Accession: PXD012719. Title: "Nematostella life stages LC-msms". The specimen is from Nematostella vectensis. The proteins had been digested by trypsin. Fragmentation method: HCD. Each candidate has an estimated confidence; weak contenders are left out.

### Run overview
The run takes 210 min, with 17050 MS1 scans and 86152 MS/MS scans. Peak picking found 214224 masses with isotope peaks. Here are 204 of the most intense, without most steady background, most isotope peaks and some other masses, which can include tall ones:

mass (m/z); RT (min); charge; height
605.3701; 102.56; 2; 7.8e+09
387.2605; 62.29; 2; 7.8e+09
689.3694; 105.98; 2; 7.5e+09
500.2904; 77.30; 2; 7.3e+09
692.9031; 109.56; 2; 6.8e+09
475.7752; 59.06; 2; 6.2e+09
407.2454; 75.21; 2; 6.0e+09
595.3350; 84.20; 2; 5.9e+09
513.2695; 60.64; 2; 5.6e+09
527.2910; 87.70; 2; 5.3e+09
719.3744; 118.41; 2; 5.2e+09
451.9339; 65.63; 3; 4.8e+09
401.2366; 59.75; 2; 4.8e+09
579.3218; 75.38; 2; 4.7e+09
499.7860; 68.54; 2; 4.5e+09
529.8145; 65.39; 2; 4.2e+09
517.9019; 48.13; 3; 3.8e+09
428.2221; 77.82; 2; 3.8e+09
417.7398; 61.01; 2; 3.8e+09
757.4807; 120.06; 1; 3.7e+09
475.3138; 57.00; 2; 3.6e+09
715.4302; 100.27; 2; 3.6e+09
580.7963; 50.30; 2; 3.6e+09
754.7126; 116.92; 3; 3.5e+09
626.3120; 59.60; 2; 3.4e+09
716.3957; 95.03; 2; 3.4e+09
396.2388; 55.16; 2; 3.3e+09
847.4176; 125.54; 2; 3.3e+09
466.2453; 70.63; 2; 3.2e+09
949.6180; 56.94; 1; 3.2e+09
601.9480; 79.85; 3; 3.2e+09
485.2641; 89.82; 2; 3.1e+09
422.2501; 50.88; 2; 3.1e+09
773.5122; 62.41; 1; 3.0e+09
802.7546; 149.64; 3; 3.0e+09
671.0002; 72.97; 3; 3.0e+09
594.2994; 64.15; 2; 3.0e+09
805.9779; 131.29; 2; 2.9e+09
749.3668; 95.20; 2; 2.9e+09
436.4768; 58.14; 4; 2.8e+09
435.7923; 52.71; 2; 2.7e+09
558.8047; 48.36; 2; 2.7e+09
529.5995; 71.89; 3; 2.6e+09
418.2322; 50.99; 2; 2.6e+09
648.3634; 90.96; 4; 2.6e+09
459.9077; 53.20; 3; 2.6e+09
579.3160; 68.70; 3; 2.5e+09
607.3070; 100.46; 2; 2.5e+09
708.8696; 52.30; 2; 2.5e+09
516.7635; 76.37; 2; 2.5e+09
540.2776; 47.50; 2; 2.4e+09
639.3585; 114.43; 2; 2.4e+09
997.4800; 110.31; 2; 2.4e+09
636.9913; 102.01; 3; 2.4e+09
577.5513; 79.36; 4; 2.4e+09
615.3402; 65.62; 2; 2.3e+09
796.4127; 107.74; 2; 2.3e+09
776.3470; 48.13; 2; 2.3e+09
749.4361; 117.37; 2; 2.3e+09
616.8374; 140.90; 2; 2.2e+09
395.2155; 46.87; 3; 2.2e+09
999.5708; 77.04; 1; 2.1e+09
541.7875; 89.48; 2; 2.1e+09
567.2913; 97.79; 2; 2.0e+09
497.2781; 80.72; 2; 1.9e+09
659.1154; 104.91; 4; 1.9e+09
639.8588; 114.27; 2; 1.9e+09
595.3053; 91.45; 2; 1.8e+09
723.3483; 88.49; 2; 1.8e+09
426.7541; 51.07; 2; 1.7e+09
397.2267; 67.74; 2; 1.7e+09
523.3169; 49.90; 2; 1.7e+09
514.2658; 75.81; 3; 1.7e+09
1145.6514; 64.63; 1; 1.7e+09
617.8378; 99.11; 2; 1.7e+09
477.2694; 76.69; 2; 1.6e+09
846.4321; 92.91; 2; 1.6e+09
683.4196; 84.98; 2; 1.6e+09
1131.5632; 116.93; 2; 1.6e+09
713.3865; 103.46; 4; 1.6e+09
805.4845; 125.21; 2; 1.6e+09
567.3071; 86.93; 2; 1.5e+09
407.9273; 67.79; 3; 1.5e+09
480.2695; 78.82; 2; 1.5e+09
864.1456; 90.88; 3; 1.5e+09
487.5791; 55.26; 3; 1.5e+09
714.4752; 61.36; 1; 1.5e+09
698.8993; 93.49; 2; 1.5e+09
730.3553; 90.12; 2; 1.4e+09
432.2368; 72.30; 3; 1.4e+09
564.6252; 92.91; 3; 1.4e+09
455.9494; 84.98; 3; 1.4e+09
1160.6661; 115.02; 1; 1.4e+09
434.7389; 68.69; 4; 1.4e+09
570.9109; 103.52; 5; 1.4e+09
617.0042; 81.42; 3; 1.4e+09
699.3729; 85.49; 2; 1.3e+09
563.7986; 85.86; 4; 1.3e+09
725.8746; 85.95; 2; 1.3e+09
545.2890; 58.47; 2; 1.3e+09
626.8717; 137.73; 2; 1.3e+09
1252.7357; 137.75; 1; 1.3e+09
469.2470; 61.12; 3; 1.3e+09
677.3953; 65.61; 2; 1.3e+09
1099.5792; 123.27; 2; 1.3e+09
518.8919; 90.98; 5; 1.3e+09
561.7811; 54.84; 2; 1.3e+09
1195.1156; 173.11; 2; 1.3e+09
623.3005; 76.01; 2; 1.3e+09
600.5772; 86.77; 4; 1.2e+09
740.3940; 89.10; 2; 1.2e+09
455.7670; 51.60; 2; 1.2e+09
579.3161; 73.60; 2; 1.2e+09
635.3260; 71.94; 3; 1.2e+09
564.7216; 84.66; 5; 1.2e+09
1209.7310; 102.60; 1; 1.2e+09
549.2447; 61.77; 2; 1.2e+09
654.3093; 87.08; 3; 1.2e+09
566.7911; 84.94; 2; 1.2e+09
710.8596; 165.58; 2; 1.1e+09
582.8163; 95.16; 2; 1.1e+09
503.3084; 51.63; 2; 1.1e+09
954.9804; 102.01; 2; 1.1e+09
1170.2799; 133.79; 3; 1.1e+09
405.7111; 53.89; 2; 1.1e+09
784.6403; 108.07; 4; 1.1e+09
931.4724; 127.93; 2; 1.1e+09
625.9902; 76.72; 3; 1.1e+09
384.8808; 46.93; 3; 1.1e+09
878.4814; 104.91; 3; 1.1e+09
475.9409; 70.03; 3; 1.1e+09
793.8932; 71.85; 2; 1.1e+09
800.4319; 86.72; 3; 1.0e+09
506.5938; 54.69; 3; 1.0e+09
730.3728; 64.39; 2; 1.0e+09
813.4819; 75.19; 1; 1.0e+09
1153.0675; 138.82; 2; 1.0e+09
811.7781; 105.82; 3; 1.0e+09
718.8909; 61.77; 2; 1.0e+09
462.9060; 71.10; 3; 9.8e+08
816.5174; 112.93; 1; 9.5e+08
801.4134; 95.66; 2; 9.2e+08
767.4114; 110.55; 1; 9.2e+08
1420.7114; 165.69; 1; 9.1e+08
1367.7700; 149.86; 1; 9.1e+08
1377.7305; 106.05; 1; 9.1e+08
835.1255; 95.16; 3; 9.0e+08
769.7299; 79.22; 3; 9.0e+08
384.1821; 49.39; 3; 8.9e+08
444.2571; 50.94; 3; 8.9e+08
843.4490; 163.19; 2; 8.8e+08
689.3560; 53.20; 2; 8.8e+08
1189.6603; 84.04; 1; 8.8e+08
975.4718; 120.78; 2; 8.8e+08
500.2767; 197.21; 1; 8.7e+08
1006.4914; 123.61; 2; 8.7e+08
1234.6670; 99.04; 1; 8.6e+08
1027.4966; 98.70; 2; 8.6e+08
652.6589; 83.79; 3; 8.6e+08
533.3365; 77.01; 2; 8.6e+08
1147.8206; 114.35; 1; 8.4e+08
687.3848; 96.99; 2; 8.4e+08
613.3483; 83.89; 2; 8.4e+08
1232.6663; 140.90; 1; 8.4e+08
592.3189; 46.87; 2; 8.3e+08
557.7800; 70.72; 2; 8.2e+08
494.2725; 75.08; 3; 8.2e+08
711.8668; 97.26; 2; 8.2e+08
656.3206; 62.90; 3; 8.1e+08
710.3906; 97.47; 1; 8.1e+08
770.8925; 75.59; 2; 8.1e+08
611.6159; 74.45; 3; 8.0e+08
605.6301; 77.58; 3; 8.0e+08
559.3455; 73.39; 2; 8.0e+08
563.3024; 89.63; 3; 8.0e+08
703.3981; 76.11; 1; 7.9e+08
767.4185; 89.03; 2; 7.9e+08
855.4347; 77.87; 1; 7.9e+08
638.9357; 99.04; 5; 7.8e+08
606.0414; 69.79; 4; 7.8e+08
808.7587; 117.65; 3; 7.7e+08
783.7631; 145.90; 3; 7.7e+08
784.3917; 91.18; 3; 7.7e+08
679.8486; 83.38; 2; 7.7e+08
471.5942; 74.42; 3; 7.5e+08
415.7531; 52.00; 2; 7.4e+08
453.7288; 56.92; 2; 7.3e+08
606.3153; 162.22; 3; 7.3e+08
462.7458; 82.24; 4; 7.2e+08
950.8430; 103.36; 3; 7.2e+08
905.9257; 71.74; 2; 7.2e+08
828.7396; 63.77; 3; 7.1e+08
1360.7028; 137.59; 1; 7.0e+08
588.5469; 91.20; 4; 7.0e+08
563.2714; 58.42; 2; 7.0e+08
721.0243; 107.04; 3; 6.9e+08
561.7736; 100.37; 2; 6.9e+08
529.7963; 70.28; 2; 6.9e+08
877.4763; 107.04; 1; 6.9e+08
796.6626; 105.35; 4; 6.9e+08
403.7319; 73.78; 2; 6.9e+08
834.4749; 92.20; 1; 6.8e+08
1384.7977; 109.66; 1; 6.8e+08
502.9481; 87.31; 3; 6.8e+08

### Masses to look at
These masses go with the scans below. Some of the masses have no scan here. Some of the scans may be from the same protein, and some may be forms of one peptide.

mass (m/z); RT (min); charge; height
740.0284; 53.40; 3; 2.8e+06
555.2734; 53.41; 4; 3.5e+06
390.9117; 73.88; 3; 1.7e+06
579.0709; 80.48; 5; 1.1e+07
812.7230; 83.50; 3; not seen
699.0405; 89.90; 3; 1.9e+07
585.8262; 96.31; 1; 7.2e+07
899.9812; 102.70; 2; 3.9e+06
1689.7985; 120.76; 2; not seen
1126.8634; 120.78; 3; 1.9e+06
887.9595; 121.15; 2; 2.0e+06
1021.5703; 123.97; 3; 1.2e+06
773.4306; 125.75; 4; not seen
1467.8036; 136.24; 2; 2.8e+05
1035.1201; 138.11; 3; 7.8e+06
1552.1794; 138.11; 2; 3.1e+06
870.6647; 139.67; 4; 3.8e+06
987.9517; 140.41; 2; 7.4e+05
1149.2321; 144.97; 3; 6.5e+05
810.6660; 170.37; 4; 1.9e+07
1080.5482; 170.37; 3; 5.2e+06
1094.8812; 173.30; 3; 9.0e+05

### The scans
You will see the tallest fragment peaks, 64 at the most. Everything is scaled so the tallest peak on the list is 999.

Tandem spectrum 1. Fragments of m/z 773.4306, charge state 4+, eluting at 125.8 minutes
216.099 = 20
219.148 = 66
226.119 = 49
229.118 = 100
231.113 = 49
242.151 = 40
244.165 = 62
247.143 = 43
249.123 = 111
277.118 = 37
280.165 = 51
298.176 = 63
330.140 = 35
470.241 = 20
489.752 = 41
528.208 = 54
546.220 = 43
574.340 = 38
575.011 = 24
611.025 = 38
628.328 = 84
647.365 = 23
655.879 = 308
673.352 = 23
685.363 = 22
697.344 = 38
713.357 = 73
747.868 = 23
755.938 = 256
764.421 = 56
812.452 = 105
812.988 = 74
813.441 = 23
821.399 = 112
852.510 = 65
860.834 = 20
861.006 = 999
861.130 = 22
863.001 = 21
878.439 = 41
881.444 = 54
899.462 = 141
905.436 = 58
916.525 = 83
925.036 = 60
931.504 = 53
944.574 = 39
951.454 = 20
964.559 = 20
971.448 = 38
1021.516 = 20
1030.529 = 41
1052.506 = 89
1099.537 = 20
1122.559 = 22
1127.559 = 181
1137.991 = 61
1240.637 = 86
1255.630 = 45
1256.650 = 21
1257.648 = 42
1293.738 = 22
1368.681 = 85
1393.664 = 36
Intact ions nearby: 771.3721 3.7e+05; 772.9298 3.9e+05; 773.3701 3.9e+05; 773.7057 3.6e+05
Ion assignments:
- y12^2, 655.879
- y14^2, 755.938
- y16^2, 861.006
- y16^3, 574.340
- y17^2, 925.036
- b2, 247.143
- b6, 713.357
- b8, 899.462
- b10, 1127.559
- b11, 1240.637
- y12-17^2, 647.365
- y17-17^2, 916.525
- b8-18, 881.444
- b9-18^2, 489.752
- a2, 219.148
- a6, 685.363
- QP internal, 226.119
- LD internal, 229.118
- FT-18 internal, 231.113
- LQ internal, 242.151
- FT internal, 249.123
- PLS-18 internal, 280.165
- PLS internal, 298.176
- PMLQ internal, 470.241
Plausible peptides:
1. VFTLDHVSPMLQPLSLPQGLTVAEALRR as its M+2 isotope 0.90
Source protein: Phosphoribosylformylglycinamidine synthase (NEMVEDRAFT_v1g79992, A7RFF5)

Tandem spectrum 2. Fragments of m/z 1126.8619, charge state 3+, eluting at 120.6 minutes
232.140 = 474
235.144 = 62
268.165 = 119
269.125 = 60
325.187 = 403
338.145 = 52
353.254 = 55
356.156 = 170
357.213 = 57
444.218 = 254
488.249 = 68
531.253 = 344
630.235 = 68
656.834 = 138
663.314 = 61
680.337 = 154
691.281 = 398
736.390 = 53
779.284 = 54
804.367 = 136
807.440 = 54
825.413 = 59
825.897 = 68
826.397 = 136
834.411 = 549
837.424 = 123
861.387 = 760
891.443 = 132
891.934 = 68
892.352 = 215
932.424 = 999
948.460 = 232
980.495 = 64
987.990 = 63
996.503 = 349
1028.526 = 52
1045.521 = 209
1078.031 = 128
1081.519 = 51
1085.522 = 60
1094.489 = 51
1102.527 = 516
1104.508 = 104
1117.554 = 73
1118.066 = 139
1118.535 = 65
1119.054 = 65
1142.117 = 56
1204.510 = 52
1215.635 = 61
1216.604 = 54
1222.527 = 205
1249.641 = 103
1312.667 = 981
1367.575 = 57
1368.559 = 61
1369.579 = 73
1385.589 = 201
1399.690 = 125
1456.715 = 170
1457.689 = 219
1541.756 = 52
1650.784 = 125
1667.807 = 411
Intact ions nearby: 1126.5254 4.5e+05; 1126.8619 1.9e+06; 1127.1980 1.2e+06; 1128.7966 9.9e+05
Ion assignments:
- y2, 232.140
- y4, 444.218
- y5, 531.253
- y6, 691.281
- y7, 804.367
- y8, 861.387
- y9, 932.424
- y10, 1045.521
- y11, 1102.527
- y13, 1312.667
- y13^2, 656.834
- y14, 1399.690
- y15, 1456.715
- y17, 1667.807
- y17^2, 834.411
- y18^2, 891.443
- y20^2, 996.503
- y21^2, 1078.031
- b7, 779.284
- b11, 1222.527
- b12, 1385.589
- y17-17, 1650.784
- y17-18^2, 825.413
- y17-17^2, 825.897
- y20-17^2, 987.990
- b11-18, 1204.510
- b12-18, 1367.575
- b12-17, 1368.559
- a2, 235.144
- PLG internal, 268.165
- PNG internal, 269.125
- PLN internal, 325.187
- PNGS internal, 356.156
- YPLN internal, 488.249
- y17-17^2+i, 826.397
Plausible peptides:
1. YVDDDGNITTQYPLNPNGSPLGIAGLC(+57.02)SPDGR as its M+2 isotope 0.99
Source protein: Phosphoribosylformylglycinamidine synthase (NEMVEDRAFT_v1g79992, A7RFF5)

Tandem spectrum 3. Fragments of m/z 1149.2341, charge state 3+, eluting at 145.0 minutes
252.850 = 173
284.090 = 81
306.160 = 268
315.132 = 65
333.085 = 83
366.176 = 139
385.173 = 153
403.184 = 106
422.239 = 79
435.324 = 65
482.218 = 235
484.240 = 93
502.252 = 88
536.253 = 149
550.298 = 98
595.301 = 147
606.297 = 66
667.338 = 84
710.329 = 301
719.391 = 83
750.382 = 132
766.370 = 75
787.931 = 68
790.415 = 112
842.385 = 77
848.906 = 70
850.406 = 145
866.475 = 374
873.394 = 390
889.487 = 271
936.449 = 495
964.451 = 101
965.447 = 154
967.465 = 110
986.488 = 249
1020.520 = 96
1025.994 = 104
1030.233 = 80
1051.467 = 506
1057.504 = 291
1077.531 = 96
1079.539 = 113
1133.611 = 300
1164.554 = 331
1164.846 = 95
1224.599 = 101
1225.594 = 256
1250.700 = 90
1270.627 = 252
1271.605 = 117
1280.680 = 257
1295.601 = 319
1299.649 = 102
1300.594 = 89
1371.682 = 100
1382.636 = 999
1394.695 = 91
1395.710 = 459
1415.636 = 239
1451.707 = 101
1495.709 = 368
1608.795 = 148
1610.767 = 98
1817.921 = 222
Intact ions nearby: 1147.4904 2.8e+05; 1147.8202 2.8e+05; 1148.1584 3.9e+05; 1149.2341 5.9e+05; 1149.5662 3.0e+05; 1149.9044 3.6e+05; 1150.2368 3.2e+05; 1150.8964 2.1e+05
Ion assignments:
- y2, 306.160
- y4, 536.253
- y6, 750.382
- y8, 936.449
- y9, 1051.467
- y10, 1164.554
- y11, 1295.601
- y12, 1382.636
- y13, 1495.709
- y14, 1608.795
- y19^2, 1025.994
- b8, 790.415
- b9, 889.487
- b10, 1020.520
- b11, 1133.611
- b12, 1280.680
- b13, 1395.710
- b10-17^2, 502.252
- b19-17^2, 967.465
Plausible peptides:
1. GLPSHQAVVMLFDPSNGSLISMLDGETITEMR 0.99
Source protein: Ketimine reductase mu-crystallin (NEMVEDRAFT_v1g194939, A7SZA6)

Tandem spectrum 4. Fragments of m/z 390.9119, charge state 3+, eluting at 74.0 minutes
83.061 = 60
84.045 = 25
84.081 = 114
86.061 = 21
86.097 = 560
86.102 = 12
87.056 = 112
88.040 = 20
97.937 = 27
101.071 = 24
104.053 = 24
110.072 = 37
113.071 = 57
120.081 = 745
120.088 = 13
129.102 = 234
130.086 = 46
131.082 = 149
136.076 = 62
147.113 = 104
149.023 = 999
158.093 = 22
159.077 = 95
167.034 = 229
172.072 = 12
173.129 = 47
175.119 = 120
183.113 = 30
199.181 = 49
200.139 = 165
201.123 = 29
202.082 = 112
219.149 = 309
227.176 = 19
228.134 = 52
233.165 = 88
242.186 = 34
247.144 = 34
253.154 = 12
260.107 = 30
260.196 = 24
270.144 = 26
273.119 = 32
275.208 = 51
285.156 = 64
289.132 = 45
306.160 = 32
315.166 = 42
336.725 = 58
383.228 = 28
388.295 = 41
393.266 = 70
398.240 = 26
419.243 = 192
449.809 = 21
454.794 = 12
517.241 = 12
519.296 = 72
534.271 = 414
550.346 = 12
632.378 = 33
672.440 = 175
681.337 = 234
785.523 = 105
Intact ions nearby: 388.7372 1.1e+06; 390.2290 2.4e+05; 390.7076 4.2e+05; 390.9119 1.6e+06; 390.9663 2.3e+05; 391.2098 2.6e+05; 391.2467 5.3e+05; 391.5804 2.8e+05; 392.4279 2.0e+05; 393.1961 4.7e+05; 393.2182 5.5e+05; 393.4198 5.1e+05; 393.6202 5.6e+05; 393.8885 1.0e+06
Ion assignments:
- y1, 147.113
- y2, 275.208
- y3, 388.295
- y6, 672.440
- y6^2, 336.725
- y7, 785.523
- y7^2, 393.266
- y8^2, 449.809
- y10^2, 550.346
- b2, 159.077
- b3, 273.119
- y1-18, 129.102
- y1-17, 130.086
- a2, 131.082
- LGN internal, 285.156
- SNL internal, 315.166
- NLLG internal, 398.240
- immonium K-17, 84.081
- immonium L/I, 86.097
- immonium N, 87.056
Plausible peptides:
1. ASNLLGNILKK 0.99
Source protein: Cilia- and flagella-associated protein 161 (NEMVEDRAFT_v1g242384, A7S2G6)

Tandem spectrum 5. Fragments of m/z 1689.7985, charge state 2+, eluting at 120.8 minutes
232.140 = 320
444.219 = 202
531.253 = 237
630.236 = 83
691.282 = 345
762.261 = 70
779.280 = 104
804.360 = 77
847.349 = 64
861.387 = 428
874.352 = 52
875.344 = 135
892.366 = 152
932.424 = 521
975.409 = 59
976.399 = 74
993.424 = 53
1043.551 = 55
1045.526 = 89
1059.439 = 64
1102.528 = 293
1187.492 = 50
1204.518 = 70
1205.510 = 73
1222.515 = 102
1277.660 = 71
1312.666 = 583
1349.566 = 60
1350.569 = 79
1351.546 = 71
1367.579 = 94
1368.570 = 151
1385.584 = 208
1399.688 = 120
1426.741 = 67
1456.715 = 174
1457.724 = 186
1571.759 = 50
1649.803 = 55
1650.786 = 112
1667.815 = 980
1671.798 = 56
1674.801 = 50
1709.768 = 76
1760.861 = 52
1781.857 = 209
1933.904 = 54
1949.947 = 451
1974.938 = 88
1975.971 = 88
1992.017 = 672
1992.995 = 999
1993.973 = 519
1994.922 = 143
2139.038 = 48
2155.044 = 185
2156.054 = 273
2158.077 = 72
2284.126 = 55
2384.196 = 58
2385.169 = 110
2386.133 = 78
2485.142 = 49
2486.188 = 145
Ion assignments:
- y2, 232.140
- y4, 444.219
- y5, 531.253
- y6, 691.282
- y7, 804.360
- y8, 861.387
- y9, 932.424
- y11, 1102.528
- y13, 1312.666
- y14, 1399.688
- y15, 1456.715
- y17, 1667.815
- y18, 1781.857
- y20, 1992.017
- y21, 2155.044
- y23, 2384.196
- b7, 779.280
- b8, 892.366
- b9, 993.424
- b11, 1222.515
- b12, 1385.584
- b15, 1709.768
- y17-18, 1649.803
- y17-17, 1650.786
- y20-17, 1974.938
- b7-17, 762.261
- b8-18, 874.352
- b8-17, 875.344
- b9-18, 975.409
- b9-17, 976.399
- b11-18, 1204.518
- b11-17, 1205.510
- b12-18, 1367.579
- b12-17, 1368.570
- y15+i, 1457.724
- y21+i, 2156.054
Plausible peptides:
1. YVDDDGNITTQYPLNPNGSPLGIAGLC(+57.02)SPDGR as its M+2 isotope 0.98
Source protein: Phosphoribosylformylglycinamidine synthase (NEMVEDRAFT_v1g79992, A7RFF5)

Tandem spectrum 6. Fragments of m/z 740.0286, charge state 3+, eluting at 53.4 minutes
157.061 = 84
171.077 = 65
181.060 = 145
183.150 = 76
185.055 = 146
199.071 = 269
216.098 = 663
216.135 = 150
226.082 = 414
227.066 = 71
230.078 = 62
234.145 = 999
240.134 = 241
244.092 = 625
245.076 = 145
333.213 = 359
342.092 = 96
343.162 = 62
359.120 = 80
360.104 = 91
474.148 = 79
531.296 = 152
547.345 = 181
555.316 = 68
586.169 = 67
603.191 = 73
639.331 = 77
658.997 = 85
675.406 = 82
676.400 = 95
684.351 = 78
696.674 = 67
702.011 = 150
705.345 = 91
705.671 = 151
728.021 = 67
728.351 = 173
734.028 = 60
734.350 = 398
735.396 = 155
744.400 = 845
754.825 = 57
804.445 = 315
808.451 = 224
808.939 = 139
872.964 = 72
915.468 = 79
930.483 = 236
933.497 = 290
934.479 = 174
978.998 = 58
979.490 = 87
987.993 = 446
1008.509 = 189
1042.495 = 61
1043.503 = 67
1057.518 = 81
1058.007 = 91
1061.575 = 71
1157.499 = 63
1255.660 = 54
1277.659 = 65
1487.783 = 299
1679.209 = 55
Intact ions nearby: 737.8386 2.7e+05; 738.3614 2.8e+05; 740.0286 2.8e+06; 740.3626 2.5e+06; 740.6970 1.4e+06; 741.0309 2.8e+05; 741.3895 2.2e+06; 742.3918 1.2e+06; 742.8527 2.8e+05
Ion assignments:
- y2, 234.145
- y3, 333.213
- y5, 547.345
- y6, 675.406
- y7, 804.445
- y8, 933.497
- y9, 1061.575
- y9^2, 531.296
- y11, 1277.659
- y11^2, 639.331
- y13, 1487.783
- y13^2, 744.400
- y14^2, 808.451
- y15^2, 872.964
- y16^2, 930.483
- y17^2, 987.993
- y17^3, 658.997
- y18^3, 702.011
- b2, 244.092
- b3, 359.120
- b4, 474.148
- b5, 603.191
- b10, 1157.499
- y2-18, 216.135
- y8-18, 915.468
- y13-18^2, 735.396
- y17-18^2, 978.998
- y17-17^2, 979.490
- y18-18^2, 1043.503
- b2-18, 226.082
- b2-17, 227.066
- b3-17, 342.092
- b5-17, 586.169
- a2, 216.098
- prec-18^3, 734.028
- prec-17^3, 734.350
- ED internal, 245.076
- EDD internal, 360.104
- PLTDK internal, 555.316
Plausible peptides:
1. NEDDEKPLTDKEEQTLVSK 0.99
Source protein: Phosphoribosylformylglycinamidine synthase (NEMVEDRAFT_v1g79992, A7RFF5)

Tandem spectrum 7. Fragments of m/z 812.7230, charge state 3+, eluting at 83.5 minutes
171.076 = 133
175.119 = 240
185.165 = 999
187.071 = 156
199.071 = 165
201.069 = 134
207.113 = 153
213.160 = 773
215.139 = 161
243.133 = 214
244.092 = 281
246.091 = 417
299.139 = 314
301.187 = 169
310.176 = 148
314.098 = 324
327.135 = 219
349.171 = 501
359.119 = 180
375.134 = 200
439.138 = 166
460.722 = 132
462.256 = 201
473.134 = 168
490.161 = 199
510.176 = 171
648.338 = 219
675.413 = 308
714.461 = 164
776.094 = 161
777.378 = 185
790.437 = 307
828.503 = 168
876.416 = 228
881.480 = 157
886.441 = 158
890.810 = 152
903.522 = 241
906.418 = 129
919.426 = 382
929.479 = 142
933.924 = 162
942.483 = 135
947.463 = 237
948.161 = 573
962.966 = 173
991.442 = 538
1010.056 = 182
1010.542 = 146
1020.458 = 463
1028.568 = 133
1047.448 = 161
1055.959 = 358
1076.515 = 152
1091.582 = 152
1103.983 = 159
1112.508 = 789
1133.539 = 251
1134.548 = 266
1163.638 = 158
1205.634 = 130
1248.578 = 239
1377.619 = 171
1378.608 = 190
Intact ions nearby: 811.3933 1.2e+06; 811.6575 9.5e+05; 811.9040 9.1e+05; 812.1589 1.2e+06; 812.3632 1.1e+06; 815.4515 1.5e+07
Ion assignments:
- y1, 175.119
- y6, 675.413
- y7, 790.437
- y8, 903.522
- y10, 1091.582
- y11, 1205.634
- y16^2, 876.416
- y17^2, 933.924
- y18^2, 991.442
- y19^2, 1055.959
- y20^2, 1112.508
- b2, 213.160
- y19-17^2, 1047.448
- y20-17^2, 1103.983
- a2, 185.165
Plausible peptides:
1. IVLEDDNSSEENGMLDTSLAKR 0.99
Source protein: Phosphoribosylformylglycinamidine synthase (NEMVEDRAFT_v1g79992, A7RFF5)
Probable co-eluting peptide: MNEDINEEWISDK [z=2] - b2 246.091, y3 349.171, b3 375.134, y4 462.256, b4 490.161, y5 648.338, y6 777.378, y7 906.418, y8 1020.458, y9 1133.539, y10 1248.578, y11 1377.619

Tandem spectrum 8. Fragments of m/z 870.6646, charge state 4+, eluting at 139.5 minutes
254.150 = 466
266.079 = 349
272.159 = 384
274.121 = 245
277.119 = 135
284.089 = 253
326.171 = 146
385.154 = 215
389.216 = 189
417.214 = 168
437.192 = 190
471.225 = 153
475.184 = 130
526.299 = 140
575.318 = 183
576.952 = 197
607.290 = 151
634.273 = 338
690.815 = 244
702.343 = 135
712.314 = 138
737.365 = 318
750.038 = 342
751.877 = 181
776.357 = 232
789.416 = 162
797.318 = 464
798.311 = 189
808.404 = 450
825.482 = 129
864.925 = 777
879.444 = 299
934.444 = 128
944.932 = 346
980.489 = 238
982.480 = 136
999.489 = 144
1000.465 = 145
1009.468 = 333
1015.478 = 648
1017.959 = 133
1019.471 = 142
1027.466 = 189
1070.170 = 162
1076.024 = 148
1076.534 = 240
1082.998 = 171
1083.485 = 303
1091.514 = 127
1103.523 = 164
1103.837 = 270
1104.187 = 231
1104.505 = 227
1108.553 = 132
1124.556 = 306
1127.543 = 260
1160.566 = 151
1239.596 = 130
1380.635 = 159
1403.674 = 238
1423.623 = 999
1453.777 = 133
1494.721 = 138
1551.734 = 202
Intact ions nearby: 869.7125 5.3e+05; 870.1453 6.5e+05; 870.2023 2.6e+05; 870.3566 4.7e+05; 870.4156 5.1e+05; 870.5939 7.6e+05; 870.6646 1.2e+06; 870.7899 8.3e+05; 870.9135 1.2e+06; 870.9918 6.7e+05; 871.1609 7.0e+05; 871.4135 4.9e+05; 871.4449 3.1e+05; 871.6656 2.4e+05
Ion assignments:
- y4, 575.318
- y6, 789.416
- y8, 1019.471
- y11, 1423.623
- y11^2, 712.314
- y12, 1551.734
- y12^2, 776.357
- y17^2, 1076.024
- y18^2, 1124.556
- y18^3, 750.038
- y25^3, 1015.478
- y27^3, 1103.523
- b3, 272.159
- b3-18, 254.150
- b4-18, 417.214
- PPFE internal, 471.225
- PFDD internal, 475.184
- y17^2+i, 1076.534
Plausible peptides:
1. VATYPFDDHNAPPFELIKPFC(+57.02)DDVDEWLK as its M+1 isotope 0.85
2. anything else 0.15
Source protein: Phosphatidylinositol 3,4,5-trisphosphate 3-phosphatase and dual-specificity protein phosphatase PTEN (NEMVEDRAFT_v1g131389, A7STQ6)

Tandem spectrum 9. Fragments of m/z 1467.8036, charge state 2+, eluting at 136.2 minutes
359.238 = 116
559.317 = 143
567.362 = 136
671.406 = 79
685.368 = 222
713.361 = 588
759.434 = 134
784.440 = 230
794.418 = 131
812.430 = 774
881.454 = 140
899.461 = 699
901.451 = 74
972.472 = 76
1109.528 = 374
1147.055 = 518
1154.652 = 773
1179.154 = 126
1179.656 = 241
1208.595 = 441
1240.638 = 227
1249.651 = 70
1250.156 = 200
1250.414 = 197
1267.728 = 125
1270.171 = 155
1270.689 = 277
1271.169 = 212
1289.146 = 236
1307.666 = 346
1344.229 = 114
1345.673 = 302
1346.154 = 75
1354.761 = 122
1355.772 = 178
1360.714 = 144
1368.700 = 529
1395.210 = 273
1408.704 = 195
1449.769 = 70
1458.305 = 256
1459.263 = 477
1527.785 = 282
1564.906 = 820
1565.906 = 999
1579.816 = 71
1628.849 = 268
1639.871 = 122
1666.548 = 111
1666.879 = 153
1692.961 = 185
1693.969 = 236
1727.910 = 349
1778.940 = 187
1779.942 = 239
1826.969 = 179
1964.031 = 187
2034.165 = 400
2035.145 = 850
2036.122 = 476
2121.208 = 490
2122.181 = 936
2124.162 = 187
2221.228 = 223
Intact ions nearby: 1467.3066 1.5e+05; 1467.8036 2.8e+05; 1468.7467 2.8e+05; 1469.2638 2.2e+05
Ion assignments:
- y3, 359.238
- y5, 559.317
- y7, 759.434
- y11, 1154.652
- y12, 1267.728
- y13, 1354.761
- y15, 1564.906
- y16, 1692.961
- y22^2, 1179.154
- b6, 713.361
- b7, 812.430
- b8, 899.461
- b11, 1240.638
- b12, 1368.700
- b16, 1778.940
- b7-18, 794.418
- b8-18, 881.454
- a6, 685.368
- y22^2+i, 1179.656
- y13+i, 1355.772
- y15+i, 1565.906
- y16+i, 1693.969
- b16+i, 1779.942
Plausible peptides:
1. VFTLDHVSPMLQPLSLPQGLTVAEALR as its M+2 isotope 0.90
Source protein: Phosphoribosylformylglycinamidine synthase (NEMVEDRAFT_v1g79992, A7RFF5)

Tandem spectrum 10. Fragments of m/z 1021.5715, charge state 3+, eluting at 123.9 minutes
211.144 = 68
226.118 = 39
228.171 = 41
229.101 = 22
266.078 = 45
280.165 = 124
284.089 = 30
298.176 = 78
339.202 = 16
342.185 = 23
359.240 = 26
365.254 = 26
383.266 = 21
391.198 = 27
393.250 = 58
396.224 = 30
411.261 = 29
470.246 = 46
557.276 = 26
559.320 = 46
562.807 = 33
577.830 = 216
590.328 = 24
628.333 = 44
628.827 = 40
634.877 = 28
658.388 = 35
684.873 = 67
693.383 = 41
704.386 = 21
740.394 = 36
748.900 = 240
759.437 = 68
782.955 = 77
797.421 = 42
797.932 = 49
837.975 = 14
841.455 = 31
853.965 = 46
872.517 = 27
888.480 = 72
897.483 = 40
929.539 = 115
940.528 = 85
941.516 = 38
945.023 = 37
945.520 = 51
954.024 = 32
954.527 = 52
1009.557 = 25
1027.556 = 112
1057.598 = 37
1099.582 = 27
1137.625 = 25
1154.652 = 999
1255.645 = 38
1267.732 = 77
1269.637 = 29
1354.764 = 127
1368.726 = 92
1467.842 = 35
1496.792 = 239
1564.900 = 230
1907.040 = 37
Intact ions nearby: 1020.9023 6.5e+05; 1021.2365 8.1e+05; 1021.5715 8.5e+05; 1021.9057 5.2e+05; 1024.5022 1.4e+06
Ion assignments:
- y3, 359.240
- y5, 559.320
- y5^2, 280.165
- y6, 658.388
- y7, 759.437
- y8, 872.517
- y9, 929.539
- y10, 1057.598
- y11, 1154.652
- y11^2, 577.830
- y12, 1267.732
- y13, 1354.764
- y14, 1467.842
- y15, 1564.900
- y15^2, 782.955
- b2, 228.171
- b7, 841.455
- b8, 940.528
- b9, 1027.556
- b10^2, 562.807
- b11, 1255.645
- b11^2, 628.333
- b12, 1368.726
- b12^2, 684.873
- b13, 1496.792
- b13^2, 748.900
- b14^2, 797.421
- b15^2, 853.965
- b16^2, 897.483
- b17, 1907.040
- b17^2, 954.024
- y11-17, 1137.625
- y16-18^2, 837.975
- b2-17, 211.144
- b9-18, 1009.557
- b13-17^2, 740.394
- b16-18^2, 888.480
- b17-18^2, 945.023
- b17-17^2, 945.520
- QP internal, 226.118
- PM internal, 229.101
- PLS internal, 298.176
- LQP internal, 339.202
- PML internal, 342.185
- LPQG internal, 396.224
- PLSL internal, 411.261
- PMLQ internal, 470.246
- b17^2+i, 954.527
Plausible peptides:
1. KVFTLDHVSPMLQPLSLPQGLTVAEALR as its M+2 isotope 0.99
Source protein: Phosphoribosylformylglycinamidine synthase (NEMVEDRAFT_v1g79992, A7RFF5)

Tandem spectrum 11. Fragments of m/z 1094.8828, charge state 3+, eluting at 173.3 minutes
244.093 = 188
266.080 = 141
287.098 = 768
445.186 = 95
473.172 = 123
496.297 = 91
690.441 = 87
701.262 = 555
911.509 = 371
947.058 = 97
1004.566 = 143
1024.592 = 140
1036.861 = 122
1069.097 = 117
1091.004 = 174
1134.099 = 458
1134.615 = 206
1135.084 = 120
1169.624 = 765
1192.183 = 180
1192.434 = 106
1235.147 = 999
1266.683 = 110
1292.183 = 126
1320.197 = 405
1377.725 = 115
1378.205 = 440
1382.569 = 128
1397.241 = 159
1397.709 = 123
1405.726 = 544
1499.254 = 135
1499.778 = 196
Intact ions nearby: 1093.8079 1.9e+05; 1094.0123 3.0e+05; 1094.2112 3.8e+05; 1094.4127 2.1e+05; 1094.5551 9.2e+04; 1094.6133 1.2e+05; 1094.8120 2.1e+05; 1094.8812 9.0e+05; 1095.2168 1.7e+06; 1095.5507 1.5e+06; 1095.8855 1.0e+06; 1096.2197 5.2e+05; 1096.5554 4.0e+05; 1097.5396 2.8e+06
Ion assignments:
- y4, 496.297
- y8, 911.509
- y9, 1024.592
- y20^2, 1134.099
- y21^2, 1169.624
- y22^2, 1235.147
- y24^2, 1320.197
- y26^2, 1405.726
- b2, 287.098
- b3, 473.172
- b6, 701.262
- a3, 445.186
Plausible peptides:
1. (+43.01)-DQWGNGLMAMEDALALEKEILSSLQALHR 0.35
2. anything else 0.65
Source protein: Ferritin (NEMVEDRAFT_v1g123261, A7SM22), if the peptide is right

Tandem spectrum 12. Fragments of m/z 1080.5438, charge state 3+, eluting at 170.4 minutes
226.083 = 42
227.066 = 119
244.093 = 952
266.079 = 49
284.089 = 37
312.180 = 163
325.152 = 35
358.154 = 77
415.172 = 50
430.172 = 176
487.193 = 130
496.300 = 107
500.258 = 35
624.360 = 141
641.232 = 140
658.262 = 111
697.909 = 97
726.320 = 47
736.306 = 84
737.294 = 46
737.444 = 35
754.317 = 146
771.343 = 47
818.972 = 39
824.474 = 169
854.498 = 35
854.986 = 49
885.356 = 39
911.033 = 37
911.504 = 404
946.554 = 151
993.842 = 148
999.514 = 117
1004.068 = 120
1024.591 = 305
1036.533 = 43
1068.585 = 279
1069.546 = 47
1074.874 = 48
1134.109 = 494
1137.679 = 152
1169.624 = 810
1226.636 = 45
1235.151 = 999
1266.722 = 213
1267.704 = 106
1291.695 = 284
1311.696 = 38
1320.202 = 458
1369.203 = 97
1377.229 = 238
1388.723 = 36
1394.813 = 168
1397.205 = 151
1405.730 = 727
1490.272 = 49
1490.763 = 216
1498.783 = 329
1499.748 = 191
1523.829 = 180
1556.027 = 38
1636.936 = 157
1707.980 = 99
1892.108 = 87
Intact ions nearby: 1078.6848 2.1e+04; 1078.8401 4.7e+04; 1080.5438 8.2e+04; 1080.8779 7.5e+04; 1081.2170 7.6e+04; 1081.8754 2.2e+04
Ion assignments:
- y2, 312.180
- y4, 496.300
- y5, 624.360
- y6, 737.444
- y7, 824.474
- y8, 911.504
- y9, 1024.591
- y10, 1137.679
- y11, 1266.722
- y12, 1394.813
- y12^2, 697.909
- y14, 1636.936
- y14^2, 818.972
- y15, 1707.980
- y15^2, 854.498
- y16^2, 911.033
- y17, 1892.108
- y17^2, 946.554
- y18^2, 1004.068
- y19^2, 1068.585
- y20^2, 1134.109
- y21^2, 1169.624
- y22^2, 1235.151
- y23^2, 1291.695
- y24^2, 1320.202
- y25^2, 1377.229
- y26^2, 1405.730
- y27^2, 1498.783
- y27^3, 999.514
- b2, 244.093
- b3, 430.172
- b4, 487.193
- b6, 658.262
- b7, 771.343
- y22-17^2, 1226.636
- y24-17^2, 1311.696
- y26-17^2, 1397.205
- y27-17^2, 1490.272
- b2-18, 226.083
- b2-17, 227.066
- b6-17, 641.232
- b7-17, 754.317
- b8-17, 885.356
- prec-17^3, 1074.874
- WGN internal, 358.154
- WGNG internal, 415.172
Plausible peptides:
1. DQWGNGLMAMEDALALEKEILSSLQALHR 0.99
Source protein: Ferritin (NEMVEDRAFT_v1g123261, A7SM22)

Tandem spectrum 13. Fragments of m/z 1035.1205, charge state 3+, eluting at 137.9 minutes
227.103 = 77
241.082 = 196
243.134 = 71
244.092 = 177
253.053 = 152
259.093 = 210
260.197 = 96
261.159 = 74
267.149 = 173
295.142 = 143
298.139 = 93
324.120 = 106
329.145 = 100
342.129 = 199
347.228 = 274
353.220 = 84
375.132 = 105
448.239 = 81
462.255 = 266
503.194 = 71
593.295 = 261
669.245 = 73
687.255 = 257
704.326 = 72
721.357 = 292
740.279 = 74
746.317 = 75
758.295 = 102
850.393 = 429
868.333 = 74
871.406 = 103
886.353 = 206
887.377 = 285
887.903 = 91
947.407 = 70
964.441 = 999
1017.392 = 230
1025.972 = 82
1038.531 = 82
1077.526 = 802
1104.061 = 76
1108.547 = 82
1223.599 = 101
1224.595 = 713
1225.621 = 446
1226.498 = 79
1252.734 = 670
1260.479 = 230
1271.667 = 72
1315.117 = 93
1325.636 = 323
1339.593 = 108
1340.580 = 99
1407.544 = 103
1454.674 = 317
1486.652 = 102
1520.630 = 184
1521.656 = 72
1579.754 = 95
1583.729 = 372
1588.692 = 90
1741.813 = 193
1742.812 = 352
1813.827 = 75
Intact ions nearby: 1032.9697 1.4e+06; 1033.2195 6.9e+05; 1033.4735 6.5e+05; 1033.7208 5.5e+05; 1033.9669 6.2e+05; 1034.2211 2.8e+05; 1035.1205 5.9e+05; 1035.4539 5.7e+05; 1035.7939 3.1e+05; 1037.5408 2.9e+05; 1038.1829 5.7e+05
Ion assignments:
- y2, 260.197
- y3, 347.228
- y4, 462.255
- y5, 593.295
- y6, 721.357
- y7, 850.393
- y8, 964.441
- y9, 1077.526
- y10, 1224.595
- y11, 1325.636
- y12, 1454.674
- y13, 1583.729
- b3, 329.145
- b6, 687.255
- b7, 758.295
- b8, 886.353
- b9, 1017.392
- b11, 1260.479
- b12, 1407.544
- b13, 1520.630
- y6-17, 704.326
- y8-17, 947.407
- b6-18, 669.245
- b7-18, 740.279
- b8-18, 868.333
- EE-18 internal, 241.082
- IE internal, 243.134
- EN internal, 244.092
- EE internal, 259.093
- FI internal, 261.159
- MQD internal, 375.132
- QMQD internal, 503.194
Plausible peptides:
1. AQEENDAQMQDFIEETFLNEQMDSIK 0.99
Source protein: Ferritin (NEMVEDRAFT_v1g123261, A7SM22)

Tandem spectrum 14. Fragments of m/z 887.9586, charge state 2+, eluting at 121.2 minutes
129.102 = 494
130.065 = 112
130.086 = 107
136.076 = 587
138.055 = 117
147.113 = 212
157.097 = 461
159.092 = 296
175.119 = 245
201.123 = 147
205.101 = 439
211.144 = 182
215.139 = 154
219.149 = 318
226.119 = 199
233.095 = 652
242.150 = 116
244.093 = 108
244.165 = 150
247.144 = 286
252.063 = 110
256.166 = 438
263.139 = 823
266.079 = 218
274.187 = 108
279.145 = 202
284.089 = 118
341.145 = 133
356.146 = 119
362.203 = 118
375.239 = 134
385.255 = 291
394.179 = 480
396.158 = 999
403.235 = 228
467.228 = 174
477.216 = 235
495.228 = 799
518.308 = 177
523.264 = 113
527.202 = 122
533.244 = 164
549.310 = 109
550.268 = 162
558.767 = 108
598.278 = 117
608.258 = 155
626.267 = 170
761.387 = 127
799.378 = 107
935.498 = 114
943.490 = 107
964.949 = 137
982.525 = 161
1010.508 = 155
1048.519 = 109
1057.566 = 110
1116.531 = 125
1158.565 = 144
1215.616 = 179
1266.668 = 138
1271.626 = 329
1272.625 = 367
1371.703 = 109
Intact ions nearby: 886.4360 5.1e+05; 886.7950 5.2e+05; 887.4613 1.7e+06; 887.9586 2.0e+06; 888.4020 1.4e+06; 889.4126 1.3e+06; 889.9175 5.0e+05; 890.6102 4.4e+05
Ion assignments:
- y1, 147.113
- y4, 362.203
- y10, 1010.508
- y13, 1271.626
- b2, 157.097
- b3, 256.166
- b4, 403.235
- y1-17, 130.086
- y2-17, 201.123
- a2, 129.102
- a4, 375.239
- immonium Y, 136.076
- y13+i, 1272.625
Plausible peptides:
1. GVVFVGGFSYADVLGSAK as its M+2 isotope 0.70
2. anything else 0.30
Source protein: Phosphoribosylformylglycinamidine synthase (NEMVEDRAFT_v1g79992, A7RFF5), if the peptide is right

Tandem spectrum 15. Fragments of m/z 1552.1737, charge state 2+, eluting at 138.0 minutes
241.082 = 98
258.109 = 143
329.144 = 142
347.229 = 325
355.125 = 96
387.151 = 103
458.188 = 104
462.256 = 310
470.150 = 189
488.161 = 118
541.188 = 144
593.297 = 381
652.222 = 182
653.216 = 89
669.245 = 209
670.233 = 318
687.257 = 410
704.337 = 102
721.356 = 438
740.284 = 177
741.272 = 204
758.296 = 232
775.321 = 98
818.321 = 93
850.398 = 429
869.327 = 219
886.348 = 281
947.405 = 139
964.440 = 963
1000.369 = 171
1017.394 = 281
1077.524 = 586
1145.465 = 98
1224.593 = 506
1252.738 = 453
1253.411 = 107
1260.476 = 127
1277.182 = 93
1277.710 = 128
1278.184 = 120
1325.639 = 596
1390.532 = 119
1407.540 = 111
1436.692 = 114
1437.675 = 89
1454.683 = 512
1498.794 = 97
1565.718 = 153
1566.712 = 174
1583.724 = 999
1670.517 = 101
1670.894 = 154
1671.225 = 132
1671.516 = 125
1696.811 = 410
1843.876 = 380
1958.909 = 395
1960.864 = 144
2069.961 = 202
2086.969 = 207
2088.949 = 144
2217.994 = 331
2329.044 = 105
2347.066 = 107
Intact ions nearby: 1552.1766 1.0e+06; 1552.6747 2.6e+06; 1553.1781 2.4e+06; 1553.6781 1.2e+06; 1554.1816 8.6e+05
Same neutral mass as scan 13, at another charge and at about the same time. The peaks in common include scan 13's y6, y7, y8, y9, y10, y11, y12 and y13.
Ion assignments:
- y3, 347.229
- y4, 462.256
- y5, 593.297
- y6, 721.356
- y7, 850.398
- y8, 964.440
- y9, 1077.524
- y10, 1224.593
- y11, 1325.639
- y12, 1454.683
- y13, 1583.724
- y14, 1696.811
- y15, 1843.876
- y16, 1958.909
- y17, 2086.969
- y18, 2217.994
- b3, 329.144
- b4, 458.188
- b6, 687.257
- b7, 758.296
- b8, 886.348
- b9, 1017.394
- b11, 1260.476
- b12, 1407.540
- y8-17, 947.405
- y13-18, 1565.718
- y13-17, 1566.712
- y19-17, 2329.044
- b6-18, 669.245
- b6-17, 670.233
- b7-18, 740.284
- b7-17, 741.272
- b8-17, 869.327
- b9-17, 1000.369
- b12-17, 1390.532
- QE internal, 258.109
- QEE internal, 387.151
- EEND internal, 488.161
Plausible peptides:
1. AQEENDAQMQDFIEETFLNEQMDSIK 0.99
Source protein: Ferritin (NEMVEDRAFT_v1g123261, A7SM22)

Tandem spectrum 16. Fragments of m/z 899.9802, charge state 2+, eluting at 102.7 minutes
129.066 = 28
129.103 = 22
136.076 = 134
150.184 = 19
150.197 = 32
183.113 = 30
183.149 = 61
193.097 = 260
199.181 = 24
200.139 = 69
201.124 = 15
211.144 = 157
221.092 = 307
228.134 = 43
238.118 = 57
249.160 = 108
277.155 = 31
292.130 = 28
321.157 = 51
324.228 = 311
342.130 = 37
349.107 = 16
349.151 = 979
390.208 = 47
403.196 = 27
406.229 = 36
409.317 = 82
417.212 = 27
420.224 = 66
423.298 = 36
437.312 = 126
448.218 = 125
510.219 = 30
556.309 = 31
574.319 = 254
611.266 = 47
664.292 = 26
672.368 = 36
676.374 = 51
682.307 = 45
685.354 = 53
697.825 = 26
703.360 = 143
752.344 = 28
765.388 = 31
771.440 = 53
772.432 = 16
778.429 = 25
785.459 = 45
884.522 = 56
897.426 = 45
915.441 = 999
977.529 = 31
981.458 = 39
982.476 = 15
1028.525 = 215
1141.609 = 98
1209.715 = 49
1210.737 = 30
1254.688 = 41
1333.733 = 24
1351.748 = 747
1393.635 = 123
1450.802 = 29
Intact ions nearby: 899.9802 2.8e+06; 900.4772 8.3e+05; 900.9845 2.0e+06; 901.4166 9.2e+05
Ion assignments:
- y4, 406.229
- y6, 574.319
- y7, 703.360
- y9, 915.441
- y10, 1028.525
- y11, 1141.609
- y12, 1254.688
- y13, 1351.748
- y13^2, 676.374
- y14, 1450.802
- b2, 221.092
- b3, 349.151
- b4, 448.218
- b7, 771.440
- b8, 884.522
- y1-18, 129.103
- y6-18, 556.309
- y7-18, 685.354
- y9-18, 897.426
- y13-18, 1333.733
- a2, 193.097
- a3, 321.157
- a4, 420.224
- PL-28 internal, 183.149
- QV-28 internal, 200.139
- PL internal, 211.144
- QV internal, 228.134
- YQ internal, 292.130
- PLL internal, 324.228
- PDE internal, 342.130
- VPLL internal, 423.298
- PLLI internal, 437.312
- PDEPA internal, 510.219
- PDEPAT internal, 611.266
- immonium Y, 136.076
Plausible peptides:
1. GYQVPLLIPDEPATASK 0.99
Source protein: Phosphoribosylformylglycinamidine synthase (NEMVEDRAFT_v1g79992, A7RFF5)

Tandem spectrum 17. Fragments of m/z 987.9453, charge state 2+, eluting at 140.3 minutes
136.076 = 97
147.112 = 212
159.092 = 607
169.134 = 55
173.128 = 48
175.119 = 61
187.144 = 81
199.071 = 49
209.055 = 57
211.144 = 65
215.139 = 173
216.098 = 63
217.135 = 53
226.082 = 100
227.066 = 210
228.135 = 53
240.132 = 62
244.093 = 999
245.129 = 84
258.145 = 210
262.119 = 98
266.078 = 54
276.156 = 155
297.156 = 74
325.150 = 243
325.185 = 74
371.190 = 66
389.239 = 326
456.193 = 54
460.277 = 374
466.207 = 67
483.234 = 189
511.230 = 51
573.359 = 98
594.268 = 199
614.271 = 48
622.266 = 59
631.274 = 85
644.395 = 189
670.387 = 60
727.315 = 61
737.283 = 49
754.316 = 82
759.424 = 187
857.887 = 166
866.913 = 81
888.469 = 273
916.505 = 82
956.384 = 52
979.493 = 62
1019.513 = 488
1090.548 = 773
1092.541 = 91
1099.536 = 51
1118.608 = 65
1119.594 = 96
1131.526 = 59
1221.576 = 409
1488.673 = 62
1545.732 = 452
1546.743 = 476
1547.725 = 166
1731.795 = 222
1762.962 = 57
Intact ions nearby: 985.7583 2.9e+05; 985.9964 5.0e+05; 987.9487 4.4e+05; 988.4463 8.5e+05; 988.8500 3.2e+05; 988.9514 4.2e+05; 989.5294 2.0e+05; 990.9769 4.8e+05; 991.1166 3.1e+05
Ion assignments:
- y1, 147.112
- y2, 276.156
- y3, 389.239
- y4, 460.277
- y5, 573.359
- y6, 644.395
- y7, 759.424
- y8, 888.469
- y9, 1019.513
- y10, 1090.548
- y11, 1221.576
- y15, 1545.732
- y16, 1731.795
- b2, 244.093
- b7, 754.316
- b9, 956.384
- y2-18, 258.145
- y16-17^2, 857.887
- b2-18, 226.082
- b2-17, 227.066
- b7-17, 737.283
- a2, 216.098
- LM-28 internal, 217.135
- LM internal, 245.129
- GN(-17.03)GL internal, 325.150
- DALA internal, 371.190
- immonium W, 159.092
- y15+i, 1546.743
Plausible peptides:
1. DQWGN(-17.03)GLMAMEDALALEK 0.70
2. anything else 0.30
Source protein: Ferritin (NEMVEDRAFT_v1g123261, A7SM22), if the peptide is right

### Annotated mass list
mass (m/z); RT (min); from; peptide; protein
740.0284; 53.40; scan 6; NEDDEKPLTDKEEQTLVSK; Phosphoribosylformylglycinamidine synthase (A7RFF5)
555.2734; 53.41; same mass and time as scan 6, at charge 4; NEDDEKPLTDKEEQTLVSK; Phosphoribosylformylglycinamidine synthase (A7RFF5)
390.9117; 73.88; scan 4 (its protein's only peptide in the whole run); ASNLLGNILKK; Cilia- and flagella-associated protein 161 (A7S2G6) (rests on one peptide)
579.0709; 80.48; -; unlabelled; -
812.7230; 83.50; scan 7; IVLEDDNSSEENGMLDTSLAKR; Phosphoribosylformylglycinamidine synthase (A7RFF5)
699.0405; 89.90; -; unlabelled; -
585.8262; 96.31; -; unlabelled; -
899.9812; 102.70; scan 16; GYQVPLLIPDEPATASK; Phosphoribosylformylglycinamidine synthase (A7RFF5)
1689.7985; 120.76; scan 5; YVDDDGNITTQYPLNPNGSPLGIAGLC(+57.02)SPDGR as its M+2 isotope; Phosphoribosylformylglycinamidine synthase (A7RFF5)
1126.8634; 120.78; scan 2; YVDDDGNITTQYPLNPNGSPLGIAGLC(+57.02)SPDGR as its M+2 isotope; Phosphoribosylformylglycinamidine synthase (A7RFF5)
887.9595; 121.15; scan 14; GVVFVGGFSYADVLGSAK as its M+2 isotope (uncertain); Phosphoribosylformylglycinamidine synthase (A7RFF5), if the peptide is right
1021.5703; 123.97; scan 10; KVFTLDHVSPMLQPLSLPQGLTVAEALR as its M+2 isotope; Phosphoribosylformylglycinamidine synthase (A7RFF5)
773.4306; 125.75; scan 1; VFTLDHVSPMLQPLSLPQGLTVAEALRR as its M+2 isotope; Phosphoribosylformylglycinamidine synthase (A7RFF5)
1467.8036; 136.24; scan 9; VFTLDHVSPMLQPLSLPQGLTVAEALR as its M+2 isotope; Phosphoribosylformylglycinamidine synthase (A7RFF5)
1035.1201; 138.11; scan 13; AQEENDAQMQDFIEETFLNEQMDSIK; Ferritin (A7SM22)
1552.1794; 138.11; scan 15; AQEENDAQMQDFIEETFLNEQMDSIK; Ferritin (A7SM22)
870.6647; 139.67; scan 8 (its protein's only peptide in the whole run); VATYPFDDHNAPPFELIKPFC(+57.02)DDVDEWLK as its M+1 isotope; Phosphatidylinositol 3,4,5-trisphosphate 3-phosphatase and dual-specificity protein phosphatase PTEN (A7STQ6) (rests on one peptide)
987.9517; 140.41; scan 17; DQWGN(-17.03)GLMAMEDALALEK (uncertain); Ferritin (A7SM22), if the peptide is right
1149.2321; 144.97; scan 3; GLPSHQAVVMLFDPSNGSLISMLDGETITEMR; Ketimine reductase mu-crystallin (A7SZA6)
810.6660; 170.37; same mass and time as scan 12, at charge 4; DQWGNGLMAMEDALALEKEILSSLQALHR; Ferritin (A7SM22)
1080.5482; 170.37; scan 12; DQWGNGLMAMEDALALEKEILSSLQALHR; Ferritin (A7SM22)
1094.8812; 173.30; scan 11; (+43.01)-DQWGNGLMAMEDALALEKEILSSLQALHR (only a guess); Ferritin (A7SM22), if the peptide is right

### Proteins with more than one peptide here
- Scans 1, 2, 5, 6, 7, 9, 10 and 16: 7 peptides of Phosphoribosylformylglycinamidine synthase (NEMVEDRAFT_v1g79992, A7RFF5). These scans cover residues 143-161, 295-311, 616-637, 659-687 and 1279-1310 of its 1358 residues. Scan 14 may belong here too.
- Scans 12, 13 and 15: 2 peptides of Ferritin (NEMVEDRAFT_v1g123261, A7SM22). These scans cover residues 79-107 and 109-134 of its 162 residues. Scans 11 and 17 may belong here too.